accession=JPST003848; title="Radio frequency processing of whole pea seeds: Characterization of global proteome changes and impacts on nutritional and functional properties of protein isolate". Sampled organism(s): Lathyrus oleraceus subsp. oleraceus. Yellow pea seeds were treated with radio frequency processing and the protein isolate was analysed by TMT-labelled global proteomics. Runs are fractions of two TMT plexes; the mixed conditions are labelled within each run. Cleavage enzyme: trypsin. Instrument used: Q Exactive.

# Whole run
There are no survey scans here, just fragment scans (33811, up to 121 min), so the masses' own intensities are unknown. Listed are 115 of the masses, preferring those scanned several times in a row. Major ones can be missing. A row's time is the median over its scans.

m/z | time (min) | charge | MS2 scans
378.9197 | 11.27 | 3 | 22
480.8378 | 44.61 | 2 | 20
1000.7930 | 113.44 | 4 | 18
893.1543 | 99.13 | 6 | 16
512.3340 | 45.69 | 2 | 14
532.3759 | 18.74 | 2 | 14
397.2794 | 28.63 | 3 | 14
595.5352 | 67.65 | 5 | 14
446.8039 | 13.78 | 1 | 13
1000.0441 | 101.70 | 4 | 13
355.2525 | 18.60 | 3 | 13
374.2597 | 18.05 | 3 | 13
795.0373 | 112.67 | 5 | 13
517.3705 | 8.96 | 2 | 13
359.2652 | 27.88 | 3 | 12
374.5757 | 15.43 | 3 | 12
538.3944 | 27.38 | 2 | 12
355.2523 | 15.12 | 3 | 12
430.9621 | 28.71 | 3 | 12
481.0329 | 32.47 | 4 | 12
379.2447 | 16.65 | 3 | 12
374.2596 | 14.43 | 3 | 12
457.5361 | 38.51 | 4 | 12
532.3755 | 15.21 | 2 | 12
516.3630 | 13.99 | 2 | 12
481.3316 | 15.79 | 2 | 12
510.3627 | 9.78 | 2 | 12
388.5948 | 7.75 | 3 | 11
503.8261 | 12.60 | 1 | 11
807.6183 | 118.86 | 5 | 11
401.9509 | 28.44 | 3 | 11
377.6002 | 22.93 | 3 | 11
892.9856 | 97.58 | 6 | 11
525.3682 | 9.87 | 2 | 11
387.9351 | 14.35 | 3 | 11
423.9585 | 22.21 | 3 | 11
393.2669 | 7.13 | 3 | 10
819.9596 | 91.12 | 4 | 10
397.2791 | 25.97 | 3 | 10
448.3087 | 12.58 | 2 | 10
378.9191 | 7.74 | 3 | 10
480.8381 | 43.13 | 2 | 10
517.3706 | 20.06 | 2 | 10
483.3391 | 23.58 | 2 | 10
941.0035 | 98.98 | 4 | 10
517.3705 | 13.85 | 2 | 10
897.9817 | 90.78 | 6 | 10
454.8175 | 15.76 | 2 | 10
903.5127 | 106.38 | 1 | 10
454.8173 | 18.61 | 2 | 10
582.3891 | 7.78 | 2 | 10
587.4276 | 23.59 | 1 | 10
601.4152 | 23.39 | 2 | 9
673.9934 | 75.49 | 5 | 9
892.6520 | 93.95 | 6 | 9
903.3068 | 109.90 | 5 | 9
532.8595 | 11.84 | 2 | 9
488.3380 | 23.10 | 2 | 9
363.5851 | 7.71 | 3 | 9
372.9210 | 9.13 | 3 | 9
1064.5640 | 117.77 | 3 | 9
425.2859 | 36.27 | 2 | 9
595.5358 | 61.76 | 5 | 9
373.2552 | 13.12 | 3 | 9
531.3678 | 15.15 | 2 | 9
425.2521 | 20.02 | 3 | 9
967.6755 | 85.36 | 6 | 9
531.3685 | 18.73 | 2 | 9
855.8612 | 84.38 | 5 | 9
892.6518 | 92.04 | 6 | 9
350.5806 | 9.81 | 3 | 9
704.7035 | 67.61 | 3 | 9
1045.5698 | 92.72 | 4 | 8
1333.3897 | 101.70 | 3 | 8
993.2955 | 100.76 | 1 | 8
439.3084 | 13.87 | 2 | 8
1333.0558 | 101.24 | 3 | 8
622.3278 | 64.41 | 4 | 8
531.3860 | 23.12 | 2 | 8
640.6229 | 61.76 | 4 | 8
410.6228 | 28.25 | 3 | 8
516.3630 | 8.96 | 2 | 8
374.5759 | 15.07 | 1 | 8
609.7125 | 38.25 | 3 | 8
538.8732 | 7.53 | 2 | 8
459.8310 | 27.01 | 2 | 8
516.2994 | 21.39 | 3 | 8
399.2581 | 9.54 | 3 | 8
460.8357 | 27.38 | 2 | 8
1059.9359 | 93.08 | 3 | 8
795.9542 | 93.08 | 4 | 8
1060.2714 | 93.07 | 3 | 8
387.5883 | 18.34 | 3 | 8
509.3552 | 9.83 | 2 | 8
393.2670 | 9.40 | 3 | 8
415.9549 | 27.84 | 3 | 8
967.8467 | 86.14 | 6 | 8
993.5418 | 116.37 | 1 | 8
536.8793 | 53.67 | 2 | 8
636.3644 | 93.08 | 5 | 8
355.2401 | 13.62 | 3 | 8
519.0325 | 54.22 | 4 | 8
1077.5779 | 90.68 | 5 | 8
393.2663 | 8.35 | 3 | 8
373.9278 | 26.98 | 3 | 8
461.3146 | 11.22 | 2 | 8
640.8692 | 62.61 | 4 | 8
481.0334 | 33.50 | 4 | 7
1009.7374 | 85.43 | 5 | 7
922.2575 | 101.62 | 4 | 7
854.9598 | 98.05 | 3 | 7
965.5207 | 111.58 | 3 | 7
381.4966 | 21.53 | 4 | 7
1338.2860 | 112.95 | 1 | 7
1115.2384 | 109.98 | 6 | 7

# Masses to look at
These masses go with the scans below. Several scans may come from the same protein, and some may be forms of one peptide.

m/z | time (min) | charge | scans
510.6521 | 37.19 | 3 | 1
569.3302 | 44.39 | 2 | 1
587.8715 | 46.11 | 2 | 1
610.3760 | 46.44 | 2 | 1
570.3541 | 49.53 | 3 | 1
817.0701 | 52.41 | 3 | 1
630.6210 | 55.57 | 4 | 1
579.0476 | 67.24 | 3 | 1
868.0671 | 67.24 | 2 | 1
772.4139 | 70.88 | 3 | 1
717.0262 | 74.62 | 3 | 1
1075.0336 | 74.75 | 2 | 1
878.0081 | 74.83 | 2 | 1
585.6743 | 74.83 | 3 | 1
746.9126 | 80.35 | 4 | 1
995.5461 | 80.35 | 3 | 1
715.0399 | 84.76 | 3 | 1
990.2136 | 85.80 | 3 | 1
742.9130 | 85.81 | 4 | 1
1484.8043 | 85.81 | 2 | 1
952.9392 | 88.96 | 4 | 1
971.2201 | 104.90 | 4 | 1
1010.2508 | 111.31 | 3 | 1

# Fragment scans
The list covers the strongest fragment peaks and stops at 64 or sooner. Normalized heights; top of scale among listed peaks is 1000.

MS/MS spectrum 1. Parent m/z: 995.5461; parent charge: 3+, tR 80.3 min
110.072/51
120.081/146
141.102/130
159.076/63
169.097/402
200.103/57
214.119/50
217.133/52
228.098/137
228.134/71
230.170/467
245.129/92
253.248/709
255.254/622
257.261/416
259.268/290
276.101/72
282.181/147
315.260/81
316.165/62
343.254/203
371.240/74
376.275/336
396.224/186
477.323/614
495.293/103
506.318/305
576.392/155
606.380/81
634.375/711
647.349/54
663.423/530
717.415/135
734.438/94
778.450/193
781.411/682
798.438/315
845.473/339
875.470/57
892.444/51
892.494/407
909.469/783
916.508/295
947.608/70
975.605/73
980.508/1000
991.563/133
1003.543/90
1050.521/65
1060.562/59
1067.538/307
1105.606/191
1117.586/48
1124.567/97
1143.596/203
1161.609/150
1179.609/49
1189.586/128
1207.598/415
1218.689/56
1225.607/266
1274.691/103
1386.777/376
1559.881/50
Annotated peaks: y1 at 376.28, y2 at 477.32, y3 at 576.39, y4 at 663.42, y5 at 778.45, y6 at 892.49, y7 at 991.56, y8 at 1105.61, y9 at 1218.69, y11 at 1386.78, b1 at 343.25, b2 at 506.32, b3 at 634.38, b4 at 781.41, b5 at 909.47, b6 at 980.51, b7 at 1067.54, b8 at 1124.57, b9 at 1225.61, y6-NH3 at 875.47, b4-CH4SO at 717.42, b5-CH4SO at 845.47, b5-NH3 at 892.44, b6-CH4SO at 916.51, b7-CH4SO at 1003.54, b7-NH3 at 1050.52, b8-CH4SO at 1060.56, b9-CH4SO at 1161.61, b9-H2O at 1207.60, b10-CH4SO at 1274.69, a1 at 315.26, a3 at 606.38, internal PA-CO at 141.10, internal AS at 159.08, internal PA at 169.10, internal QA at 200.10, internal NV at 214.12, internal FP-CO at 217.13, internal IN at 228.13, internal FP at 245.13, internal QM(+15.99) at 276.10, internal PAI at 282.18, internal FPA at 316.17, internal PAIN at 396.22, internal PAINV at 495.29, Imm-F at 120.08, cleaved tag at 230.17
Interpretation: (+229.16)-LYQM(+15.99)QASGTLLFPAINVNDSVTK(+229.16) (99%)
From: a variant or close relative of Adenosylhomocysteinase (KIW84_052966, A0A9D4WQ43)

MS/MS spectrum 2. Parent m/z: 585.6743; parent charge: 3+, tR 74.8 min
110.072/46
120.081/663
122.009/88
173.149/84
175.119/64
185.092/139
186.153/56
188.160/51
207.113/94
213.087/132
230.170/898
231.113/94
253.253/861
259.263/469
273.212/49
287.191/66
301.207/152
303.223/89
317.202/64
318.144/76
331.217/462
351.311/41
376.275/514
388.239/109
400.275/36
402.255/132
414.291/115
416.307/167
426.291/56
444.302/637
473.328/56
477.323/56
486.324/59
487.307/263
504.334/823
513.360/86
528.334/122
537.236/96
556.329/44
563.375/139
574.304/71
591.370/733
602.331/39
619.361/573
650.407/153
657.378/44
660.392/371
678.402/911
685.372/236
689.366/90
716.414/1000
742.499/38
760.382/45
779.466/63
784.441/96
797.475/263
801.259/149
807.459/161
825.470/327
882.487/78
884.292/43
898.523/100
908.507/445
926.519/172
Annotated peaks: y1 at 376.28, y2 at 504.33, y3 at 619.36, y4 at 716.41, b1 at 331.22, b2 at 444.30, b3 at 591.37, b4 at 678.40, b5 at 825.47, b6 at 926.52, y2-H2O at 486.32, y2-NH3 at 487.31, y3-NH3 at 602.33, b2-H2O at 426.29, b4-H2O at 660.39, b5-H2O at 807.46, b6-H2O at 908.51, a1 at 303.22, a2 at 416.31, a3 at 563.38, a4 at 650.41, a5 at 797.48, a6 at 898.52, internal PD-CO at 185.09, internal PD at 213.09, Imm-F at 120.08, cleaved tag at 230.17
Interpretation: (+229.16)-TIFSFTLPDQK(+229.16) (99%)
From: Uncharacterized protein (KIW84_043896, A0A9D4XIS5)

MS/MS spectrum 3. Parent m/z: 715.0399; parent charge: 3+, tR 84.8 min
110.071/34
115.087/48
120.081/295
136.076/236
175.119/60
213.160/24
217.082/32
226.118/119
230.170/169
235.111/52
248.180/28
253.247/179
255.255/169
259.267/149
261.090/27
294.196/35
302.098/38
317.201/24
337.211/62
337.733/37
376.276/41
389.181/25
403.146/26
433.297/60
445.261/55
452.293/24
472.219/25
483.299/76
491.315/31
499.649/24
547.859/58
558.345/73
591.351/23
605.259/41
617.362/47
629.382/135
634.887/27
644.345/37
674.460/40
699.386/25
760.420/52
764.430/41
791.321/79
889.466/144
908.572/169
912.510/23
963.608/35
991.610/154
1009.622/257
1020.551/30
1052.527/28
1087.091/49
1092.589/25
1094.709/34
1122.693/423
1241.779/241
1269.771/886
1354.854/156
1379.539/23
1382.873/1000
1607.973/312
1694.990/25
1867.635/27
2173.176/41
Annotated peaks: y1 at 175.12, y5 at 617.36, y6 at 764.43, y8 at 1020.55, b1 at 317.20, b2 at 445.26, b3 at 558.35, b4 at 629.38, b5 at 760.42, b6 at 889.47, b7 at 1052.53, Imm-F at 120.08, Imm-Y at 136.08, cleaved tag at 230.17
Interpretation: (+229.16)-SQLAMEYAQQFLETVR (99%)
From: Mitochondrial import inner membrane translocase subunit (KIW84_053170, A0A9D5AGB5)

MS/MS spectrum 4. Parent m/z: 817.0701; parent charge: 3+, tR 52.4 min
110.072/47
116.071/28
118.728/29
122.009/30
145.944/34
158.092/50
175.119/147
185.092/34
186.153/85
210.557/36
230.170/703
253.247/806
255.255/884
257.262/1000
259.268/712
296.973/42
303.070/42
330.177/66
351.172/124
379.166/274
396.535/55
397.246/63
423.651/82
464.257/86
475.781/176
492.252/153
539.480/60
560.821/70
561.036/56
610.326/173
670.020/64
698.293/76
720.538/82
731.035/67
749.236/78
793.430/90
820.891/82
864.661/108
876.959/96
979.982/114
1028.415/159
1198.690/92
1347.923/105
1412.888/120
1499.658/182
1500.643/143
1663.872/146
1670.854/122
Annotated peaks: y1 at 175.12, y6 at 698.29, y10 at 1028.42, y15 at 1499.66, b1 at 379.17, b2 at 492.25, b4++ at 475.78, y1-NH3 at 158.09, a1 at 351.17, a2 at 464.26, cleaved tag at 230.17
Interpretation: [+229.1629]-C[+45.9877]ITK[+229.1629]PSSSLSGGESSC[+45.9877]ISR (90%)
From: Mitochondrial import inner membrane translocase subunit (KIW84_053170, A0A9D5AGB5)

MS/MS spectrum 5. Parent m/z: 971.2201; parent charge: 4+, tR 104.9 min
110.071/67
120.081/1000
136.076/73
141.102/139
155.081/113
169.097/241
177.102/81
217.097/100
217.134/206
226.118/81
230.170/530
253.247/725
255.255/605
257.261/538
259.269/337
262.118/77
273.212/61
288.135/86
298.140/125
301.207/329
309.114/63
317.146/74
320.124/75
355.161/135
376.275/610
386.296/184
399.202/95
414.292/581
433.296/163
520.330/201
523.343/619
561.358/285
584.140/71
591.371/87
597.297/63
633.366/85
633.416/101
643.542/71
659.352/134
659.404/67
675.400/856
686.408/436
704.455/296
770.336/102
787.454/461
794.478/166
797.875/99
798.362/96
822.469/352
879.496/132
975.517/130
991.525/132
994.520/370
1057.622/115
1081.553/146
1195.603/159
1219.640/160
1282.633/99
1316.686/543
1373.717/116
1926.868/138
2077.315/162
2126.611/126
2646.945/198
Annotated peaks: y1 at 376.28, y2 at 523.34, y3 at 686.41, y4 at 787.45, y6 at 975.52, y8 at 1219.64, y9 at 1316.69, y10 at 1373.72, b1 at 301.21, b2 at 414.29, b3 at 561.36, b4 at 675.40, b5 at 822.47, b6 at 879.50, b7 at 994.52, b8 at 1081.55, b9 at 1195.60, b10 at 1282.63, a1 at 273.21, a2 at 386.30, a5 at 794.48, internal PA-CO at 141.10, internal GP at 155.08, internal PA at 169.10, internal FN at 262.12, internal PAE at 298.14, internal FGD at 320.12, internal PAEG at 355.16, internal GPPF at 399.20, Imm-F at 120.08, Imm-Y at 136.08, cleaved tag at 230.17
Interpretation: (+229.16)-AIFNFGDSNSDTGGFFSAFPAEGPPFGMTYFK(+229.16) (99%)
From: Uncharacterized protein (KIW84_030195, A0A9D5AVW8)

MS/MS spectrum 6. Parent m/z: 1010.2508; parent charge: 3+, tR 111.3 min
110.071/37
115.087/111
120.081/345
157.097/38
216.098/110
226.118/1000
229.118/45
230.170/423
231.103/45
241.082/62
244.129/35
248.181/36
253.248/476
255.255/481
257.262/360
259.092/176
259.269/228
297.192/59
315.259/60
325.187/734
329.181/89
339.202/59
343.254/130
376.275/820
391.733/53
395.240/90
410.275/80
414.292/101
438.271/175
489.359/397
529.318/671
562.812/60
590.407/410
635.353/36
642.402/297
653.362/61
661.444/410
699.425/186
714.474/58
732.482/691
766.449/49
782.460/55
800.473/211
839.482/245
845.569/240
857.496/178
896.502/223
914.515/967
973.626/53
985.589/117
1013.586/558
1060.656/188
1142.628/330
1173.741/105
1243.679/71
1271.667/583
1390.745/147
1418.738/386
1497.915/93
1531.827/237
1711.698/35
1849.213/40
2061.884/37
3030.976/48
Annotated peaks: y1 at 376.28, y2 at 489.36, y3 at 590.41, y4 at 661.44, y5 at 732.48, y6 at 845.57, y7 at 973.63, y8 at 1060.66, y9 at 1173.74, y12 at 1497.92, b1 at 343.25, b2 at 414.29, b3 at 529.32, b4 at 642.40, b5 at 699.43, b6 at 800.47, b7 at 857.50, b8 at 914.52, b9 at 1013.59, b10 at 1142.63, b11 at 1271.67, b12 at 1418.74, b13 at 1531.83, y5-H2O at 714.47, b6-H2O at 782.46, b7-H2O at 839.48, b8-H2O at 896.50, a1 at 315.26, a9 at 985.59, a11 at 1243.68, a12 at 1390.75, internal GV at 157.10, internal SQ at 216.10, internal PQ at 226.12, internal DI at 229.12, internal EE-H2O at 241.08, internal AAT at 244.13, internal EE at 259.09, internal PQV at 325.19, internal ISQ at 329.18, internal LPQ at 339.20, internal LPQV at 438.27, internal PQVISQ at 653.36, Imm-F at 120.08, cleaved tag at 230.17
Interpretation: (+229.16)-LADIGTGGVEEFLPQVISQIAATIK(+229.16) (99%)
From: Uncharacterized protein (KIW84_030195, A0A9D5AVW8)

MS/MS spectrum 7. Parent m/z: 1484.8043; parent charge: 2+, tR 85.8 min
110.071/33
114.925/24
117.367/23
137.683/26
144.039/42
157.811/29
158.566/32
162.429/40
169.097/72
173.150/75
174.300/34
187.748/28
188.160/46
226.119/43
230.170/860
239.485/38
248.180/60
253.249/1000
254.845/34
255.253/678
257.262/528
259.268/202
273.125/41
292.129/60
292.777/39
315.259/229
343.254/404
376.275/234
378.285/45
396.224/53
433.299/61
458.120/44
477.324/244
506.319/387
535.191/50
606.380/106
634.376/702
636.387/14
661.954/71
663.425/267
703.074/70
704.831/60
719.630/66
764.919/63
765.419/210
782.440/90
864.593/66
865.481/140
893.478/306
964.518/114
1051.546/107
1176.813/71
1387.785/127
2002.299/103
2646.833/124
Relative to scan 1, the neutral mass is about 16.02 Da lighter. The peaks in common include scan 1's b1, b2, b3, y1, y2 and y4.
Annotated peaks: y1 at 376.28, y2 at 477.32, y4 at 663.43, b1 at 343.25, b2 at 506.32, b3 at 634.38, b4 at 765.42, b5 at 893.48, b6 at 964.52, b7 at 1051.55, a1 at 315.26, a3 at 606.38, a5 at 865.48, internal PAIN at 396.22, cleaved tag at 230.17
Interpretation: (+229.16)-LYQMQASGTLLFPAINVNDSVTK(+229.16) (90%)
From: a variant or close relative of Adenosylhomocysteinase (KIW84_052966, A0A9D4WQ43)

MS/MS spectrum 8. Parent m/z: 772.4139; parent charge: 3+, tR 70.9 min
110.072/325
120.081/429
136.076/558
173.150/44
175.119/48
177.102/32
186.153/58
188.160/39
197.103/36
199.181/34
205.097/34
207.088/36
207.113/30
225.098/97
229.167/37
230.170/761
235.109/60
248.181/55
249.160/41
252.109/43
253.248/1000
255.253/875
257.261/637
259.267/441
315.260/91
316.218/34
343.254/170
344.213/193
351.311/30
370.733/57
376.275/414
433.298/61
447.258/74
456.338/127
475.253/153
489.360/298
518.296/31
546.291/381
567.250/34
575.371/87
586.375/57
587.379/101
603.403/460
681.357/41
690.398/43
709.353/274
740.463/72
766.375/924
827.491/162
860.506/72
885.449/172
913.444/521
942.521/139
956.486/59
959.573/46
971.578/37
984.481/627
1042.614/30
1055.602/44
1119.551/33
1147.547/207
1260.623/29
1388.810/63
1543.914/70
Annotated peaks: y1 at 376.28, y2 at 489.36, y3 at 603.40, y4 at 740.46, y4++ at 370.73, y5 at 827.49, y6 at 942.52, y7 at 1055.60, b1 at 344.21, b2 at 475.25, b3 at 546.29, b4 at 709.35, b5 at 766.38, b6 at 913.44, b7 at 984.48, b8 at 1147.55, b9 at 1260.62, y3-NH3 at 586.38, a1 at 316.22, a2 at 447.26, a3 at 518.30, a4 at 681.36, a6 at 885.45, a7 at 956.49, a8 at 1119.55, internal GF-CO at 177.10, internal SH-CO at 197.10, internal GF at 205.10, internal SH-H2O at 207.09, internal AY-CO at 207.11, internal SH at 225.10, internal AY at 235.11, internal HN at 252.11, Imm-H at 110.07, Imm-F at 120.08, Imm-Y at 136.08, cleaved tag at 230.17
Interpretation: (+229.16)-NMAYGFAYLIDSHNLK(+229.16) (99%)
From: Nicotinamidase 2 (KIW84_063161, A0A9D4W6Y5)

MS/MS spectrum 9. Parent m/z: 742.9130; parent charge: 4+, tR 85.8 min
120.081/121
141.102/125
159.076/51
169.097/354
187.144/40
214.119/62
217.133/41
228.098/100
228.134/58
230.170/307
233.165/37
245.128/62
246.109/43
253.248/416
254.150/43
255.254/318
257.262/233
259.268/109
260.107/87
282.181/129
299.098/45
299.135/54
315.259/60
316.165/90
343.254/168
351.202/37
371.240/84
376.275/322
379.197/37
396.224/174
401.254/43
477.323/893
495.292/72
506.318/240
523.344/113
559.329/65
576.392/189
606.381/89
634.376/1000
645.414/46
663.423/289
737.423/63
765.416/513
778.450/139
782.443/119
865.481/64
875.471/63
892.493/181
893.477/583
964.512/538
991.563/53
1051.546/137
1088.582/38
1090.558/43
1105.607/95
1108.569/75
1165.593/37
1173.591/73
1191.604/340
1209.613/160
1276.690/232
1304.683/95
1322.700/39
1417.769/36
Same neutral mass as scan 7, in a different charge state and at about the same time. Shared peaks include scan 7's b3, b4, b5, b6, b7, y1, y2 and y4.
Annotated peaks: y1 at 376.28, y2 at 477.32, y3 at 576.39, y4 at 663.42, y5 at 778.45, y6 at 892.49, y7 at 991.56, y8 at 1105.61, b1 at 343.25, b2 at 506.32, b3 at 634.38, b4 at 765.42, b5 at 893.48, b6 at 964.51, b7 at 1051.55, b8 at 1108.57, b9 at 1209.61, b10 at 1322.70, y4-H2O at 645.41, y8-NH3 at 1088.58, b5-H2O at 875.47, b8-H2O at 1090.56, b9-H2O at 1191.60, b10-H2O at 1304.68, b11-H2O at 1417.77, a1 at 315.26, a3 at 606.38, a4 at 737.42, a5 at 865.48, internal PA-CO at 141.10, internal AS at 159.08, internal PA at 169.10, internal NV at 214.12, internal FP-CO at 217.13, internal SGT-H2O at 228.10, internal IN at 228.13, internal FP at 245.13, internal SGT at 246.11, internal QM at 260.11, internal PAI at 282.18, internal FPA at 316.17, internal PAIN at 396.22, internal PAINV at 495.29, Imm-F at 120.08, cleaved tag at 230.17
Interpretation: (+229.16)-LYQMQASGTLLFPAINVNDSVTK(+229.16) (99%)
From: a variant or close relative of Adenosylhomocysteinase (KIW84_052966, A0A9D4WQ43)

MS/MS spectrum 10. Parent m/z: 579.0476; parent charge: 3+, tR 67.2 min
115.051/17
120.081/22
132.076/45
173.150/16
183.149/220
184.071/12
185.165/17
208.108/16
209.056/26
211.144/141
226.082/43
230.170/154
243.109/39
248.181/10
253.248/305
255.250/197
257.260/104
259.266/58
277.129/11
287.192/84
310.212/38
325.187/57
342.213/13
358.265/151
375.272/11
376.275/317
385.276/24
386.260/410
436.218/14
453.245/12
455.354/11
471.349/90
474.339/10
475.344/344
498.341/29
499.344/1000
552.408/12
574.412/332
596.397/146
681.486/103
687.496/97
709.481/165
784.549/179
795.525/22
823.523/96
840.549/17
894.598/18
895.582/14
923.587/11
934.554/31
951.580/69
Annotated peaks: y1 at 376.28, y2 at 475.34, y3 at 574.41, y4 at 687.50, y5 at 784.55, b1 at 287.19, b2 at 386.26, b3 at 499.34, b4 at 596.40, b5 at 709.48, b6 at 823.52, b7 at 951.58, y6-NH3 at 895.58, b7-NH3 at 934.55, a2 at 358.27, a3 at 471.35, a5 at 681.49, a6 at 795.53, a7 at 923.59, internal LP-CO at 183.15, internal LP at 211.14, internal NQ at 243.11, internal VLP at 310.21, internal PIN at 325.19, internal PINQ at 453.25, cleaved tag at 230.17
Interpretation: (+229.16)-GVLPINQPIVVK(+229.16) (99%)
From: 60S ribosomal protein L27a-3 (KIW84_023057, A0A9D5B606)

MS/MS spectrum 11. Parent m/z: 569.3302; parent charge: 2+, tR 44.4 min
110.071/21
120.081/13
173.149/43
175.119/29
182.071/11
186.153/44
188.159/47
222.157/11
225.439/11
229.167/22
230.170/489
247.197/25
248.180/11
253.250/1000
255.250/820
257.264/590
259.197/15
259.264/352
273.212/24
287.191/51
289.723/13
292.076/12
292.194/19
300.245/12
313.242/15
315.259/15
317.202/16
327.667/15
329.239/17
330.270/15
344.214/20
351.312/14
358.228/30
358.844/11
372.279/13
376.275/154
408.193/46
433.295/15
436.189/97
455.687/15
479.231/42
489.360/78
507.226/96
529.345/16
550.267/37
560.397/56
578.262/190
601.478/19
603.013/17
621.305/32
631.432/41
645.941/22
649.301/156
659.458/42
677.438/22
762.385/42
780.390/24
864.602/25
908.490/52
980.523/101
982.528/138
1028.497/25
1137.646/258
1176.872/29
Annotated peaks: y1 at 376.28, y2 at 489.36, y3 at 560.40, y4 at 631.43, b1 at 287.19, b2 at 436.19, b3 at 507.23, b4 at 578.26, b5 at 649.30, b6 at 762.39, a1 at 259.20, a2 at 408.19, a3 at 479.23, a4 at 550.27, a5 at 621.31, parent at 1137.65, cleaved tag at 230.17
Interpretation: [+229.1629]-GC[+45.9877]AAALK[+229.1629] (90%)
From: Adenosylhomocysteinase (KIW84_052966, A0A9D4WQ43)

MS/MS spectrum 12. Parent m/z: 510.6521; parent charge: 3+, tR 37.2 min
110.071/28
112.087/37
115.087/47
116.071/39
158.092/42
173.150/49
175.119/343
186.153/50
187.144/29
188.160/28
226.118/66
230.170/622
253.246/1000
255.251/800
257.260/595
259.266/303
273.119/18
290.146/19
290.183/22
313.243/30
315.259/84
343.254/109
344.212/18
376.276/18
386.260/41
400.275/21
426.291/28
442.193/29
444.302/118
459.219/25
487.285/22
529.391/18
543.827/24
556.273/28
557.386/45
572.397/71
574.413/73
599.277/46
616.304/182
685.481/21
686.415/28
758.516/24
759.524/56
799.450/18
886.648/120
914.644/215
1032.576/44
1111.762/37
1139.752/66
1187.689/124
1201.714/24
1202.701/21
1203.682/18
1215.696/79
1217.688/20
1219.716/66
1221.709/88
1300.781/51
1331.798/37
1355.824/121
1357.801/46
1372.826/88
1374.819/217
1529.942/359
Annotated peaks: y1 at 175.12, y2 at 290.15, y5 at 616.30, y6++ at 487.29, y7++ at 543.83, y8 at 1187.69, b1 at 343.25, b2 at 444.30, b3 at 557.39, b4 at 914.64, b6 at 1139.75, b8 at 1355.82, y1-NH3 at 158.09, y2-NH3 at 273.12, y5-NH3 at 599.28, b2-H2O at 426.29, a1 at 315.26, a3 at 529.39, a4 at 886.65, a6 at 1111.76, parent at 1529.94, internal PQTD at 442.19, internal TIK(+229.16) at 572.40, Imm-R-NH3 at 112.09, cleaved tag at 230.17
Interpretation: (+229.16)-ITIK(+229.16)PQTDR (99%)
From: Adenosylhomocysteinase (KIW84_052966, A0A9D4WQ43)

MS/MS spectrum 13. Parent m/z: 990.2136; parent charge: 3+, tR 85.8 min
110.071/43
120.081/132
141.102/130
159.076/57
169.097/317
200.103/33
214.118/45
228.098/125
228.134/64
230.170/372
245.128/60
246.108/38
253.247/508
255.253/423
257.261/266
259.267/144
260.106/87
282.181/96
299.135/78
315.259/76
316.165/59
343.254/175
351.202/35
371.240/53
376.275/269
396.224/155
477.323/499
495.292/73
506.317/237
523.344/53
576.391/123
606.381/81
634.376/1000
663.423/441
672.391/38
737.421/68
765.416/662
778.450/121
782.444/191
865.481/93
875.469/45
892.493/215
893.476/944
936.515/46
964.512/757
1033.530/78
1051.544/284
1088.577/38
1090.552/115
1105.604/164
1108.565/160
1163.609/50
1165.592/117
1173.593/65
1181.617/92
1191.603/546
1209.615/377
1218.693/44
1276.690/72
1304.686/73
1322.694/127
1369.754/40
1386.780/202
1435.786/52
The same neutral mass as scan 9, in a different charge state and at about the same time. The peaks in common include that scan's b10, y1, y2, y3, y4, y5, y6 and y8.
Annotated peaks: y1 at 376.28, y2 at 477.32, y3 at 576.39, y4 at 663.42, y5 at 778.45, y6 at 892.49, y8 at 1105.60, y9 at 1218.69, y11 at 1386.78, b1 at 343.25, b2 at 506.32, b3 at 634.38, b4 at 765.42, b5 at 893.48, b6 at 964.51, b7 at 1051.54, b8 at 1108.57, b9 at 1209.62, b10 at 1322.69, b11 at 1435.79, y8-NH3 at 1088.58, y11-NH3 at 1369.75, b5-H2O at 875.47, b7-H2O at 1033.53, b8-H2O at 1090.55, b9-H2O at 1191.60, b10-H2O at 1304.69, a1 at 315.26, a3 at 606.38, a4 at 737.42, a5 at 865.48, a6 at 936.52, a9 at 1181.62, internal PA-CO at 141.10, internal AS at 159.08, internal PA at 169.10, internal QA at 200.10, internal NV at 214.12, internal SGT-H2O at 228.10, internal IN at 228.13, internal FP at 245.13, internal SGT at 246.11, internal QM at 260.11, internal PAI at 282.18, internal FPA at 316.17, internal PAIN at 396.22, internal PAINV at 495.29, Imm-F at 120.08, cleaved tag at 230.17
Interpretation: (+229.16)-LYQMQASGTLLFPAINVNDSVTK(+229.16) (99%)
From: a variant or close relative of Adenosylhomocysteinase (KIW84_052966, A0A9D4WQ43)

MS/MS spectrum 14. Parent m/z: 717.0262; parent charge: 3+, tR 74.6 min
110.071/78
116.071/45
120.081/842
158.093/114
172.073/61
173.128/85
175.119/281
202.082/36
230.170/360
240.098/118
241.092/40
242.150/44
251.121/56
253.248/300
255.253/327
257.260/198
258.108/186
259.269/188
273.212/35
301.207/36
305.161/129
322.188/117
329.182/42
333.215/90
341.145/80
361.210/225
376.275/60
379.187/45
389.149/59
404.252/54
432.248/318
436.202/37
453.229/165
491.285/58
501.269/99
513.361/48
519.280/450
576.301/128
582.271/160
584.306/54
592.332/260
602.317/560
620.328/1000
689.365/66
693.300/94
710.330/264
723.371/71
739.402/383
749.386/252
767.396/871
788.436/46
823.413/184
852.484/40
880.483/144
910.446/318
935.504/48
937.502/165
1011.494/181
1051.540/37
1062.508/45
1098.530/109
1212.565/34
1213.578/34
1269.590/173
Annotated peaks: y1 at 175.12, y2 at 322.19, y3 at 453.23, y4 at 582.27, y5 at 710.33, y6 at 823.41, y7 at 910.45, y8 at 1011.49, y9 at 1098.53, y10 at 1212.57, y11 at 1269.59, b1 at 361.21, b2 at 432.25, b3 at 519.28, b4 at 620.33, b5 at 767.40, b6 at 880.48, b7 at 937.50, b8 at 1051.54, y1-NH3 at 158.09, y2-NH3 at 305.16, y3-NH3 at 436.20, y5-NH3 at 693.30, b3-H2O at 501.27, b4-H2O at 602.32, b5-H2O at 749.39, a1 at 333.22, a2 at 404.25, a3 at 491.29, a4 at 592.33, a5 at 739.40, a6 at 852.48, internal GN at 172.07, internal NS at 202.08, internal QE-H2O at 240.10, internal IQ at 242.15, internal QE at 258.11, internal SIQ at 329.18, internal QEM at 389.15, Imm-F at 120.08, cleaved tag at 230.17, y10 13C at 1213.58
Interpretation: (+229.16)-MASTFIGNSTSIQEMFR (99%)
From: Tubulin beta-1 chain (TUBB1, P29500) (or a close relative)

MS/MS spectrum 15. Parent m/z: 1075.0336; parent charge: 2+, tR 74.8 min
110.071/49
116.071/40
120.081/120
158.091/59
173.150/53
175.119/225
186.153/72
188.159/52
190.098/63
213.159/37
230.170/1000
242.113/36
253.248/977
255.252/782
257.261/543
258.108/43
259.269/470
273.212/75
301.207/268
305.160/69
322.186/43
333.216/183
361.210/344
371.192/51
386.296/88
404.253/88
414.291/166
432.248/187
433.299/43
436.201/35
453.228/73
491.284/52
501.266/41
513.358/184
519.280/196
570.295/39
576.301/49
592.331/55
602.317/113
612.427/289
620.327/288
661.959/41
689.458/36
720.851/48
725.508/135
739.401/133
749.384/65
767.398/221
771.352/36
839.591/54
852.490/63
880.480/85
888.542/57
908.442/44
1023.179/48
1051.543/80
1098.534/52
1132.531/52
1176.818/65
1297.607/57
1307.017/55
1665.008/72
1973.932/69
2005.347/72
The same neutral mass as scan 14, in a different charge state and at about the same time. The peaks in common include that scan's b4, b5, b6, b8, y1, y2, y3 and y9.
Annotated peaks: y1 at 175.12, y2 at 322.19, y3 at 453.23, y9 at 1098.53, b1 at 361.21, b2 at 432.25, b3 at 519.28, b4 at 620.33, b5 at 767.40, b6 at 880.48, b8 at 1051.54, y1-NH3 at 158.09, y2-NH3 at 305.16, y3-NH3 at 436.20, b3-H2O at 501.27, b4-H2O at 602.32, b5-H2O at 749.38, a1 at 333.22, a2 at 404.25, a3 at 491.28, a4 at 592.33, a5 at 739.40, a6 at 852.49, internal IQE at 371.19, Imm-F at 120.08, cleaved tag at 230.17
Interpretation: (+229.16)-MASTFIGNSTSIQEMFR (99%)
From: Tubulin beta-1 chain (TUBB1, P29500) (or a close relative)

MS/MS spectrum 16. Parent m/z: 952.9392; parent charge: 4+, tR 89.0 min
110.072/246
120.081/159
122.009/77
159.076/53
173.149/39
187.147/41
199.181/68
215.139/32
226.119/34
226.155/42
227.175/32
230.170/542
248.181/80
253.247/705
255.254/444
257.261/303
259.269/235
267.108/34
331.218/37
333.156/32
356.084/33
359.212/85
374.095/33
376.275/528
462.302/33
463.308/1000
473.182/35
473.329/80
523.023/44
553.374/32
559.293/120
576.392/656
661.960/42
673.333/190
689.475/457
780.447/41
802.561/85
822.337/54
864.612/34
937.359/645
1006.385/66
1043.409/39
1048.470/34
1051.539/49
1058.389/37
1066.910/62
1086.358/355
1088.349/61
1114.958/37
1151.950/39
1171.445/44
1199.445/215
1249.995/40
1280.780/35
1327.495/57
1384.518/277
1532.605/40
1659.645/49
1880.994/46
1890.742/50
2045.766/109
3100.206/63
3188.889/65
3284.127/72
Annotated peaks: y1 at 376.28, y2 at 463.31, y3 at 576.39, y4 at 689.48, y5 at 802.56, b1 at 359.21, b3 at 559.29, b4 at 673.33, b5 at 822.34, b6 at 937.36, b7 at 1086.36, b8 at 1199.45, b9 at 1327.50, b10 at 1384.52, b12 at 1659.65, b19-NH3++ at 1171.45, b21-H2O++ at 1250.00, a1 at 331.22, internal GT at 159.08, internal LL-CO at 199.18, internal TL at 215.14, internal LL at 227.18, internal QGF at 333.16, internal C[+45.9877]HS-H2O at 356.08, internal C[+45.9877]HS at 374.10, Imm-H at 110.07, Imm-F at 120.08, cleaved tag at 230.17
Interpretation: [+229.1629]-EAENC[+45.9877]DC[+45.9877]LQGFQVC[+45.9877]HSLGGGTGSGMGTLLISK[+229.1629] (90%)
From: Tubulin beta-1 chain (TUBB1, P29500) (or a close relative)

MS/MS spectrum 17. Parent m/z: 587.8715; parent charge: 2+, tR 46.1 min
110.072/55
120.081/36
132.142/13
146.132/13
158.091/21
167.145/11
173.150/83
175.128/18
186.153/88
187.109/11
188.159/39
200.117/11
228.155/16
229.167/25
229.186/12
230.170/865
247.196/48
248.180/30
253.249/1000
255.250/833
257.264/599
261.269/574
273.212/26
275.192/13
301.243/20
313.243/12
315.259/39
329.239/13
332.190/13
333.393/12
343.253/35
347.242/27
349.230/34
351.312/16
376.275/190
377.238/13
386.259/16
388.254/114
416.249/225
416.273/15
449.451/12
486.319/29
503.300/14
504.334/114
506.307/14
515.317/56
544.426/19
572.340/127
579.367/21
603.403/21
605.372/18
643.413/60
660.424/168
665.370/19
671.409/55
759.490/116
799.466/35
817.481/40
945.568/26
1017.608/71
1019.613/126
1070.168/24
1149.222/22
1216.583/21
Annotated peaks: y1 at 376.28, y2 at 504.33, y3 at 603.40, y5 at 759.49, b3 at 416.25, b5 at 572.34, b6 at 671.41, b7 at 799.47, y2-H2O at 486.32, a3 at 388.25, a6 at 643.41, parent-NH3++ at 579.37, Imm-F at 120.08, cleaved tag at 230.17
Interpretation: (+42.01)-LFLGVVQK(+229.16) (15%); else (+42.01)-LFLVGVQK(+229.16) (10%)
From: Lipid IV(A) 3-deoxy-D-manno-octulosonic acid transferase (KIW84_062143, A0A9D5A627), if the peptide is right

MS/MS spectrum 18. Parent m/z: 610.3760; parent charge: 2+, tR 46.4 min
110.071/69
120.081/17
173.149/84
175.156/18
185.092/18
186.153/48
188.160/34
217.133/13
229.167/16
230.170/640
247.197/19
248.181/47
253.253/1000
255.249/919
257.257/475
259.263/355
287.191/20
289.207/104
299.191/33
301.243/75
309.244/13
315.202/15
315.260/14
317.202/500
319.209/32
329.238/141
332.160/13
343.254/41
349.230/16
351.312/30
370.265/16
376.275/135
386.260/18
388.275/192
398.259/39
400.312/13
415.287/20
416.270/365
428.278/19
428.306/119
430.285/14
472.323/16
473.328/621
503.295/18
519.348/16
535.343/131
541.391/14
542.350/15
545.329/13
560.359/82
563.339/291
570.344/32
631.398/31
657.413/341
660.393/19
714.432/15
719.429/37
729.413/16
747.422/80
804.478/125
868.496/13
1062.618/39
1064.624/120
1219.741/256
Annotated peaks: y1 at 376.28, y2 at 473.33, y3 at 560.36, y4 at 657.41, y5 at 804.48, b1 at 317.20, b2 at 416.27, b3 at 563.34, b4 at 660.39, b5 at 747.42, y3-H2O at 542.35, b2-H2O at 398.26, b3-H2O at 545.33, b5-H2O at 729.41, a1 at 289.21, a2 at 388.28, a3 at 535.34, a5 at 719.43, parent at 1219.74, internal FPS at 332.16, Imm-F at 120.08, cleaved tag at 230.17
Interpretation: (+229.16)-SVFPSPK(+229.16) (99%)
From: Tubulin beta-1 chain (TUBB1, P29500) (or a close relative)

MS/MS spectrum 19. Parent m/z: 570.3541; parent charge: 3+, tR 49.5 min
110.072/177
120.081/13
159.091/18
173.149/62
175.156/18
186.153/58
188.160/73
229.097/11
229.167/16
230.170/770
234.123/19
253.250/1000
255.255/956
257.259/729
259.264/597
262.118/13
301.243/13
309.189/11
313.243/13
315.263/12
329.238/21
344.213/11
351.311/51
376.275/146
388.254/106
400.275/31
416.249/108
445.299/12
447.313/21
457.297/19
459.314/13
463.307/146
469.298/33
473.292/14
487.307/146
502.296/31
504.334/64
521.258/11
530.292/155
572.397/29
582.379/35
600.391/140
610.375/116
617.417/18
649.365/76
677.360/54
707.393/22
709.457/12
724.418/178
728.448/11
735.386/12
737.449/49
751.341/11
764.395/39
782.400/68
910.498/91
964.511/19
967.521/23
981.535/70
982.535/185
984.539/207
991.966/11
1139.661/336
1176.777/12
Annotated peaks: y1 at 376.28, y2 at 447.31, y3 at 504.33, y4 at 617.42, b1 at 329.24, b2 at 400.28, b3 at 487.31, b4 at 600.39, b5 at 737.45, y5-NH3 at 728.45, b3-H2O at 469.30, b4-H2O at 582.38, a1 at 301.24, a3 at 459.31, a4 at 572.40, a5 at 709.46, Imm-H at 110.07, cleaved tag at 230.17
Interpretation: (+229.16)-VASLHLNQLGAK(+229.16) (90%)
From: Adenosylhomocysteinase (KIW84_052966, A0A9D4WQ43)

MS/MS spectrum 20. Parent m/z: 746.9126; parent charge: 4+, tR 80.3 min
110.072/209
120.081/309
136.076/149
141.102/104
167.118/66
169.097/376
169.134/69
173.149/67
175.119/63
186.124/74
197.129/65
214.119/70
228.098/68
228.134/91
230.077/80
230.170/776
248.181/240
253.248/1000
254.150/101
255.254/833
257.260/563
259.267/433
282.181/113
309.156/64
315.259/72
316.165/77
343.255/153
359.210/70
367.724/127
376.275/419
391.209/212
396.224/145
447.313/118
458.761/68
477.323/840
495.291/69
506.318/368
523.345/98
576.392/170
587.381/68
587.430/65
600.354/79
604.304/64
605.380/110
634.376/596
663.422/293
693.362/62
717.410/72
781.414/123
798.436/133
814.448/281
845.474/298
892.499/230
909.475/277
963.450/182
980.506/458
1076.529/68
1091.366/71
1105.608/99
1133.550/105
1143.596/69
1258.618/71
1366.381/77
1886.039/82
Same neutral mass as scan 1, at another charge and at about the same time. The peaks in common include that scan's b5, b6, y1, y2, y3, y4, y6 and y8.
Annotated peaks: y1 at 376.28, y2 at 477.32, y3 at 576.39, y4 at 663.42, y6 at 892.50, y8 at 1105.61, b1 at 343.26, b2 at 506.32, b3 at 634.38, b4 at 781.41, b5 at 909.48, b6 at 980.51, b4-CH4SO at 717.41, b5-CH4SO at 845.47, a1 at 315.26, internal PAI at 282.18, internal FPA at 316.17, internal PAIN at 396.22, internal PAINV at 495.29, Imm-F at 120.08, Imm-Y at 136.08, cleaved tag at 230.17
Interpretation: (+229.16)-LYQM(+15.99)QASGTLLFPAINVNDSVTK(+229.16) (99%)
From: a variant or close relative of Adenosylhomocysteinase (KIW84_052966, A0A9D4WQ43)

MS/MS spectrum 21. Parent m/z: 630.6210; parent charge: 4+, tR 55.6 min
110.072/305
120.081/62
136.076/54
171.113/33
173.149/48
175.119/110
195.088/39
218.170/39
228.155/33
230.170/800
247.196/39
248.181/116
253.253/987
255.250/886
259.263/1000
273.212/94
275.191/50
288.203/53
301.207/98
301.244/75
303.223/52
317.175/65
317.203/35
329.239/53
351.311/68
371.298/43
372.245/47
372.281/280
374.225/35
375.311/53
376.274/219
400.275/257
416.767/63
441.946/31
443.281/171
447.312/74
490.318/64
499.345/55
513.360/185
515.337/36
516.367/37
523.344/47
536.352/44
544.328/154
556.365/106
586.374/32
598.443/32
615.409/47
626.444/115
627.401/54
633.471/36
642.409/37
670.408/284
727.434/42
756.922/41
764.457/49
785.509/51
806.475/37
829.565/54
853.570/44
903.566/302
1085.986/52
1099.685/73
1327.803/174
Annotated peaks: y1 at 376.27, y2 at 523.34, y3 at 670.41, y4 at 727.43, b1 at 317.20, b4++ at 416.77, b5 at 903.57, b7 at 1099.69, b9 at 1327.80, b11++ at 764.46, b5-H2O++ at 443.28, Imm-H at 110.07, Imm-F at 120.08, cleaved tag at 230.17
Interpretation: (+229.16)-SK(+229.16)GTAPVIDVTQHGFFK(+229.16) (99%)
From: 60S ribosomal protein L27a-3 (KIW84_023057, A0A9D5B606)

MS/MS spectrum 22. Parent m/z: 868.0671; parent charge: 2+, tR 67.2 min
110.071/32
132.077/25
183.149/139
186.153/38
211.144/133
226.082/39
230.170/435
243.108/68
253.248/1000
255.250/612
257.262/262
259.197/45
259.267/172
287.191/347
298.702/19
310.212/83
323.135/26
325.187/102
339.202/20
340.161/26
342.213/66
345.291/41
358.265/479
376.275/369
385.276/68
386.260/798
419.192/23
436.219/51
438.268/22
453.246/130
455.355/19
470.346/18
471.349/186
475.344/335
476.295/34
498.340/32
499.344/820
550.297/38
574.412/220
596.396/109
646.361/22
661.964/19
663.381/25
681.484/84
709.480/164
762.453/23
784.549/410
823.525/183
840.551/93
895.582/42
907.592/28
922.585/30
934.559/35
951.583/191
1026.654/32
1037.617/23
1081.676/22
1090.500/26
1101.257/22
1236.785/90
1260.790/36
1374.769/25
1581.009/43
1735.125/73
The same neutral mass as scan 10, at another charge and at about the same time. Recurring here: scan 10's b4, b5, b6, b7, y1, y2, y3 and y5.
Annotated peaks: y1 at 376.28, y2 at 475.34, y3 at 574.41, y5 at 784.55, y7 at 1026.65, y9 at 1236.79, b1 at 287.19, b2 at 386.26, b3 at 499.34, b4 at 596.40, b5 at 709.48, b6 at 823.53, b7 at 951.58, b10 at 1260.79, y6-NH3 at 895.58, b7-NH3 at 934.56, a1 at 259.20, a2 at 358.27, a3 at 471.35, a5 at 681.48, parent at 1735.13, internal LP-CO at 183.15, internal LP at 211.14, internal NQ at 243.11, internal VLP at 310.21, internal PIN at 325.19, internal QPI at 339.20, internal NQP at 340.16, internal LPIN at 438.27, internal PINQ at 453.25, internal PINQP at 550.30, internal PINQPI at 663.38, cleaved tag at 230.17
Interpretation: (+229.16)-GVLPINQPIVVK(+229.16) (99%)
From: 60S ribosomal protein L27a-3 (KIW84_023057, A0A9D5B606)

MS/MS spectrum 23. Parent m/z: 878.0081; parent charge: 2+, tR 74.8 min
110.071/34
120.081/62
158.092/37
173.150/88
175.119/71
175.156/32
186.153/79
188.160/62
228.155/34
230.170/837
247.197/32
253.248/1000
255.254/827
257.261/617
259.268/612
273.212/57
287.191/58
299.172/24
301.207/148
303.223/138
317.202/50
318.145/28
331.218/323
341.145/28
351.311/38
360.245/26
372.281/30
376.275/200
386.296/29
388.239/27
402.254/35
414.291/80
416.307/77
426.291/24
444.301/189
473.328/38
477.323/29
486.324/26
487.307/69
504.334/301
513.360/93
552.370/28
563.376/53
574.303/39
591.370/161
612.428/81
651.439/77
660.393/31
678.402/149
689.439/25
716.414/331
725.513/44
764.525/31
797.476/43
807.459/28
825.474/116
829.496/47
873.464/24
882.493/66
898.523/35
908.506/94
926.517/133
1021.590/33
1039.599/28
The same neutral mass as scan 2, at another charge and at about the same time. The peaks in common include that scan's b2, b3, b4, b5, b6, y1, y2 and y4.
Annotated peaks: y1 at 376.28, y2 at 504.33, y4 at 716.41, y5 at 829.50, b1 at 331.22, b2 at 444.30, b3 at 591.37, b4 at 678.40, b5 at 825.47, b6 at 926.52, b7 at 1039.60, y2-H2O at 486.32, y2-NH3 at 487.31, b2-H2O at 426.29, b4-H2O at 660.39, b5-H2O at 807.46, b6-H2O at 908.51, b7-H2O at 1021.59, a1 at 303.22, a2 at 416.31, a3 at 563.38, a5 at 797.48, a6 at 898.52, internal PDQ at 341.15, Imm-F at 120.08, cleaved tag at 230.17
Interpretation: (+229.16)-TIFSFTLPDQK(+229.16) (99%)
From: Uncharacterized protein (KIW84_043896, A0A9D4XIS5)

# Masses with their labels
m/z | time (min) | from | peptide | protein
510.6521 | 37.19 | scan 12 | (+229.16)-ITIK(+229.16)PQTDR | Adenosylhomocysteinase (A0A9D4WQ43)
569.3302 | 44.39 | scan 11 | [+229.1629]-GC[+45.9877]AAALK[+229.1629] | Adenosylhomocysteinase (A0A9D4WQ43)
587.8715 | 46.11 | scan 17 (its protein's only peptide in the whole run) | (+42.01)-LFLGVVQK(+229.16) (only a guess) | Lipid IV(A) 3-deoxy-D-manno-octulosonic acid transferase (A0A9D5A627), if the peptide is right (rests on one peptide)
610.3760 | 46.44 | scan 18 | (+229.16)-SVFPSPK(+229.16) | TUBB1 (or a close relative)
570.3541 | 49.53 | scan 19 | (+229.16)-VASLHLNQLGAK(+229.16) | Adenosylhomocysteinase (A0A9D4WQ43)
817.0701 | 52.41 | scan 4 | [+229.1629]-C[+45.9877]ITK[+229.1629]PSSSLSGGESSC[+45.9877]ISR | Mitochondrial import inner membrane translocase subunit (A0A9D5AGB5)
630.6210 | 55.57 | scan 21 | (+229.16)-SK(+229.16)GTAPVIDVTQHGFFK(+229.16) | 60S ribosomal protein L27a-3 (A0A9D5B606)
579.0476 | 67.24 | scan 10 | (+229.16)-GVLPINQPIVVK(+229.16) | 60S ribosomal protein L27a-3 (A0A9D5B606)
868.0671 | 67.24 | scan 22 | (+229.16)-GVLPINQPIVVK(+229.16) | 60S ribosomal protein L27a-3 (A0A9D5B606)
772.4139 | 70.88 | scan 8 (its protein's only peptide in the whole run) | (+229.16)-NMAYGFAYLIDSHNLK(+229.16) | Nicotinamidase 2 (A0A9D4W6Y5) (rests on one peptide)
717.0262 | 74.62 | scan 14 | (+229.16)-MASTFIGNSTSIQEMFR | TUBB1 (or a close relative)
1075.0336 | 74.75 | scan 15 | (+229.16)-MASTFIGNSTSIQEMFR | TUBB1 (or a close relative)
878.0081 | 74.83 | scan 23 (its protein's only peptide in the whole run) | (+229.16)-TIFSFTLPDQK(+229.16) | Uncharacterized protein (A0A9D4XIS5) (rests on one peptide)
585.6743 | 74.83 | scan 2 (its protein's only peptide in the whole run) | (+229.16)-TIFSFTLPDQK(+229.16) | Uncharacterized protein (A0A9D4XIS5) (rests on one peptide)
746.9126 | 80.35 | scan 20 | (+229.16)-LYQM(+15.99)QASGTLLFPAINVNDSVTK(+229.16) | a variant or close relative of Adenosylhomocysteinase (A0A9D4WQ43)
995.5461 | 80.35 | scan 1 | (+229.16)-LYQM(+15.99)QASGTLLFPAINVNDSVTK(+229.16) | a variant or close relative of Adenosylhomocysteinase (A0A9D4WQ43)
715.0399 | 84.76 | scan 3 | (+229.16)-SQLAMEYAQQFLETVR | Mitochondrial import inner membrane translocase subunit (A0A9D5AGB5)
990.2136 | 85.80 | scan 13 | (+229.16)-LYQMQASGTLLFPAINVNDSVTK(+229.16) | a variant or close relative of Adenosylhomocysteinase (A0A9D4WQ43)
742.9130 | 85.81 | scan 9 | (+229.16)-LYQMQASGTLLFPAINVNDSVTK(+229.16) | a variant or close relative of Adenosylhomocysteinase (A0A9D4WQ43)
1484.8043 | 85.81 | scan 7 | (+229.16)-LYQMQASGTLLFPAINVNDSVTK(+229.16) | a variant or close relative of Adenosylhomocysteinase (A0A9D4WQ43)
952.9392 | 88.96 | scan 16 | [+229.1629]-EAENC[+45.9877]DC[+45.9877]LQGFQVC[+45.9877]HSLGGGTGSGMGTLLISK[+229.1629] | TUBB1 (or a close relative)
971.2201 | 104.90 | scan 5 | (+229.16)-AIFNFGDSNSDTGGFFSAFPAEGPPFGMTYFK(+229.16) | Uncharacterized protein (A0A9D5AVW8)
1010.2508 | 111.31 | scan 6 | (+229.16)-LADIGTGGVEEFLPQVISQIAATIK(+229.16) | Uncharacterized protein (A0A9D5AVW8)

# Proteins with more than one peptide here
- Scans 1, 7, 9, 11, 12, 13, 19 and 20: 4 peptides of Adenosylhomocysteinase (KIW84_052966, A0A9D4WQ43) or of its close relatives.
- Scans 3 and 4: 2 peptides of Mitochondrial import inner membrane translocase subunit (KIW84_053170, A0A9D5AGB5). These scans cover residues 58-73 and 80-98 of its 119 residues.
- Scans 5 and 6: 2 peptides of Uncharacterized protein (KIW84_030195, A0A9D5AVW8). These scans cover residues 31-62 and 176-200 of its 379 residues.
- Scans 10, 21 and 22: 2 peptides of 60S ribosomal protein L27a-3 (KIW84_023057, A0A9D5B606). These scans cover residues 93-109 and 114-125 of its 148 residues.
- Scans 14, 15, 16 and 18: 3 peptides of Tubulin beta-1 chain (TUBB1, P29500). These scans cover residues 123-154, 168-174 and 363-379 of its 450 residues. Each could also come from a close relative.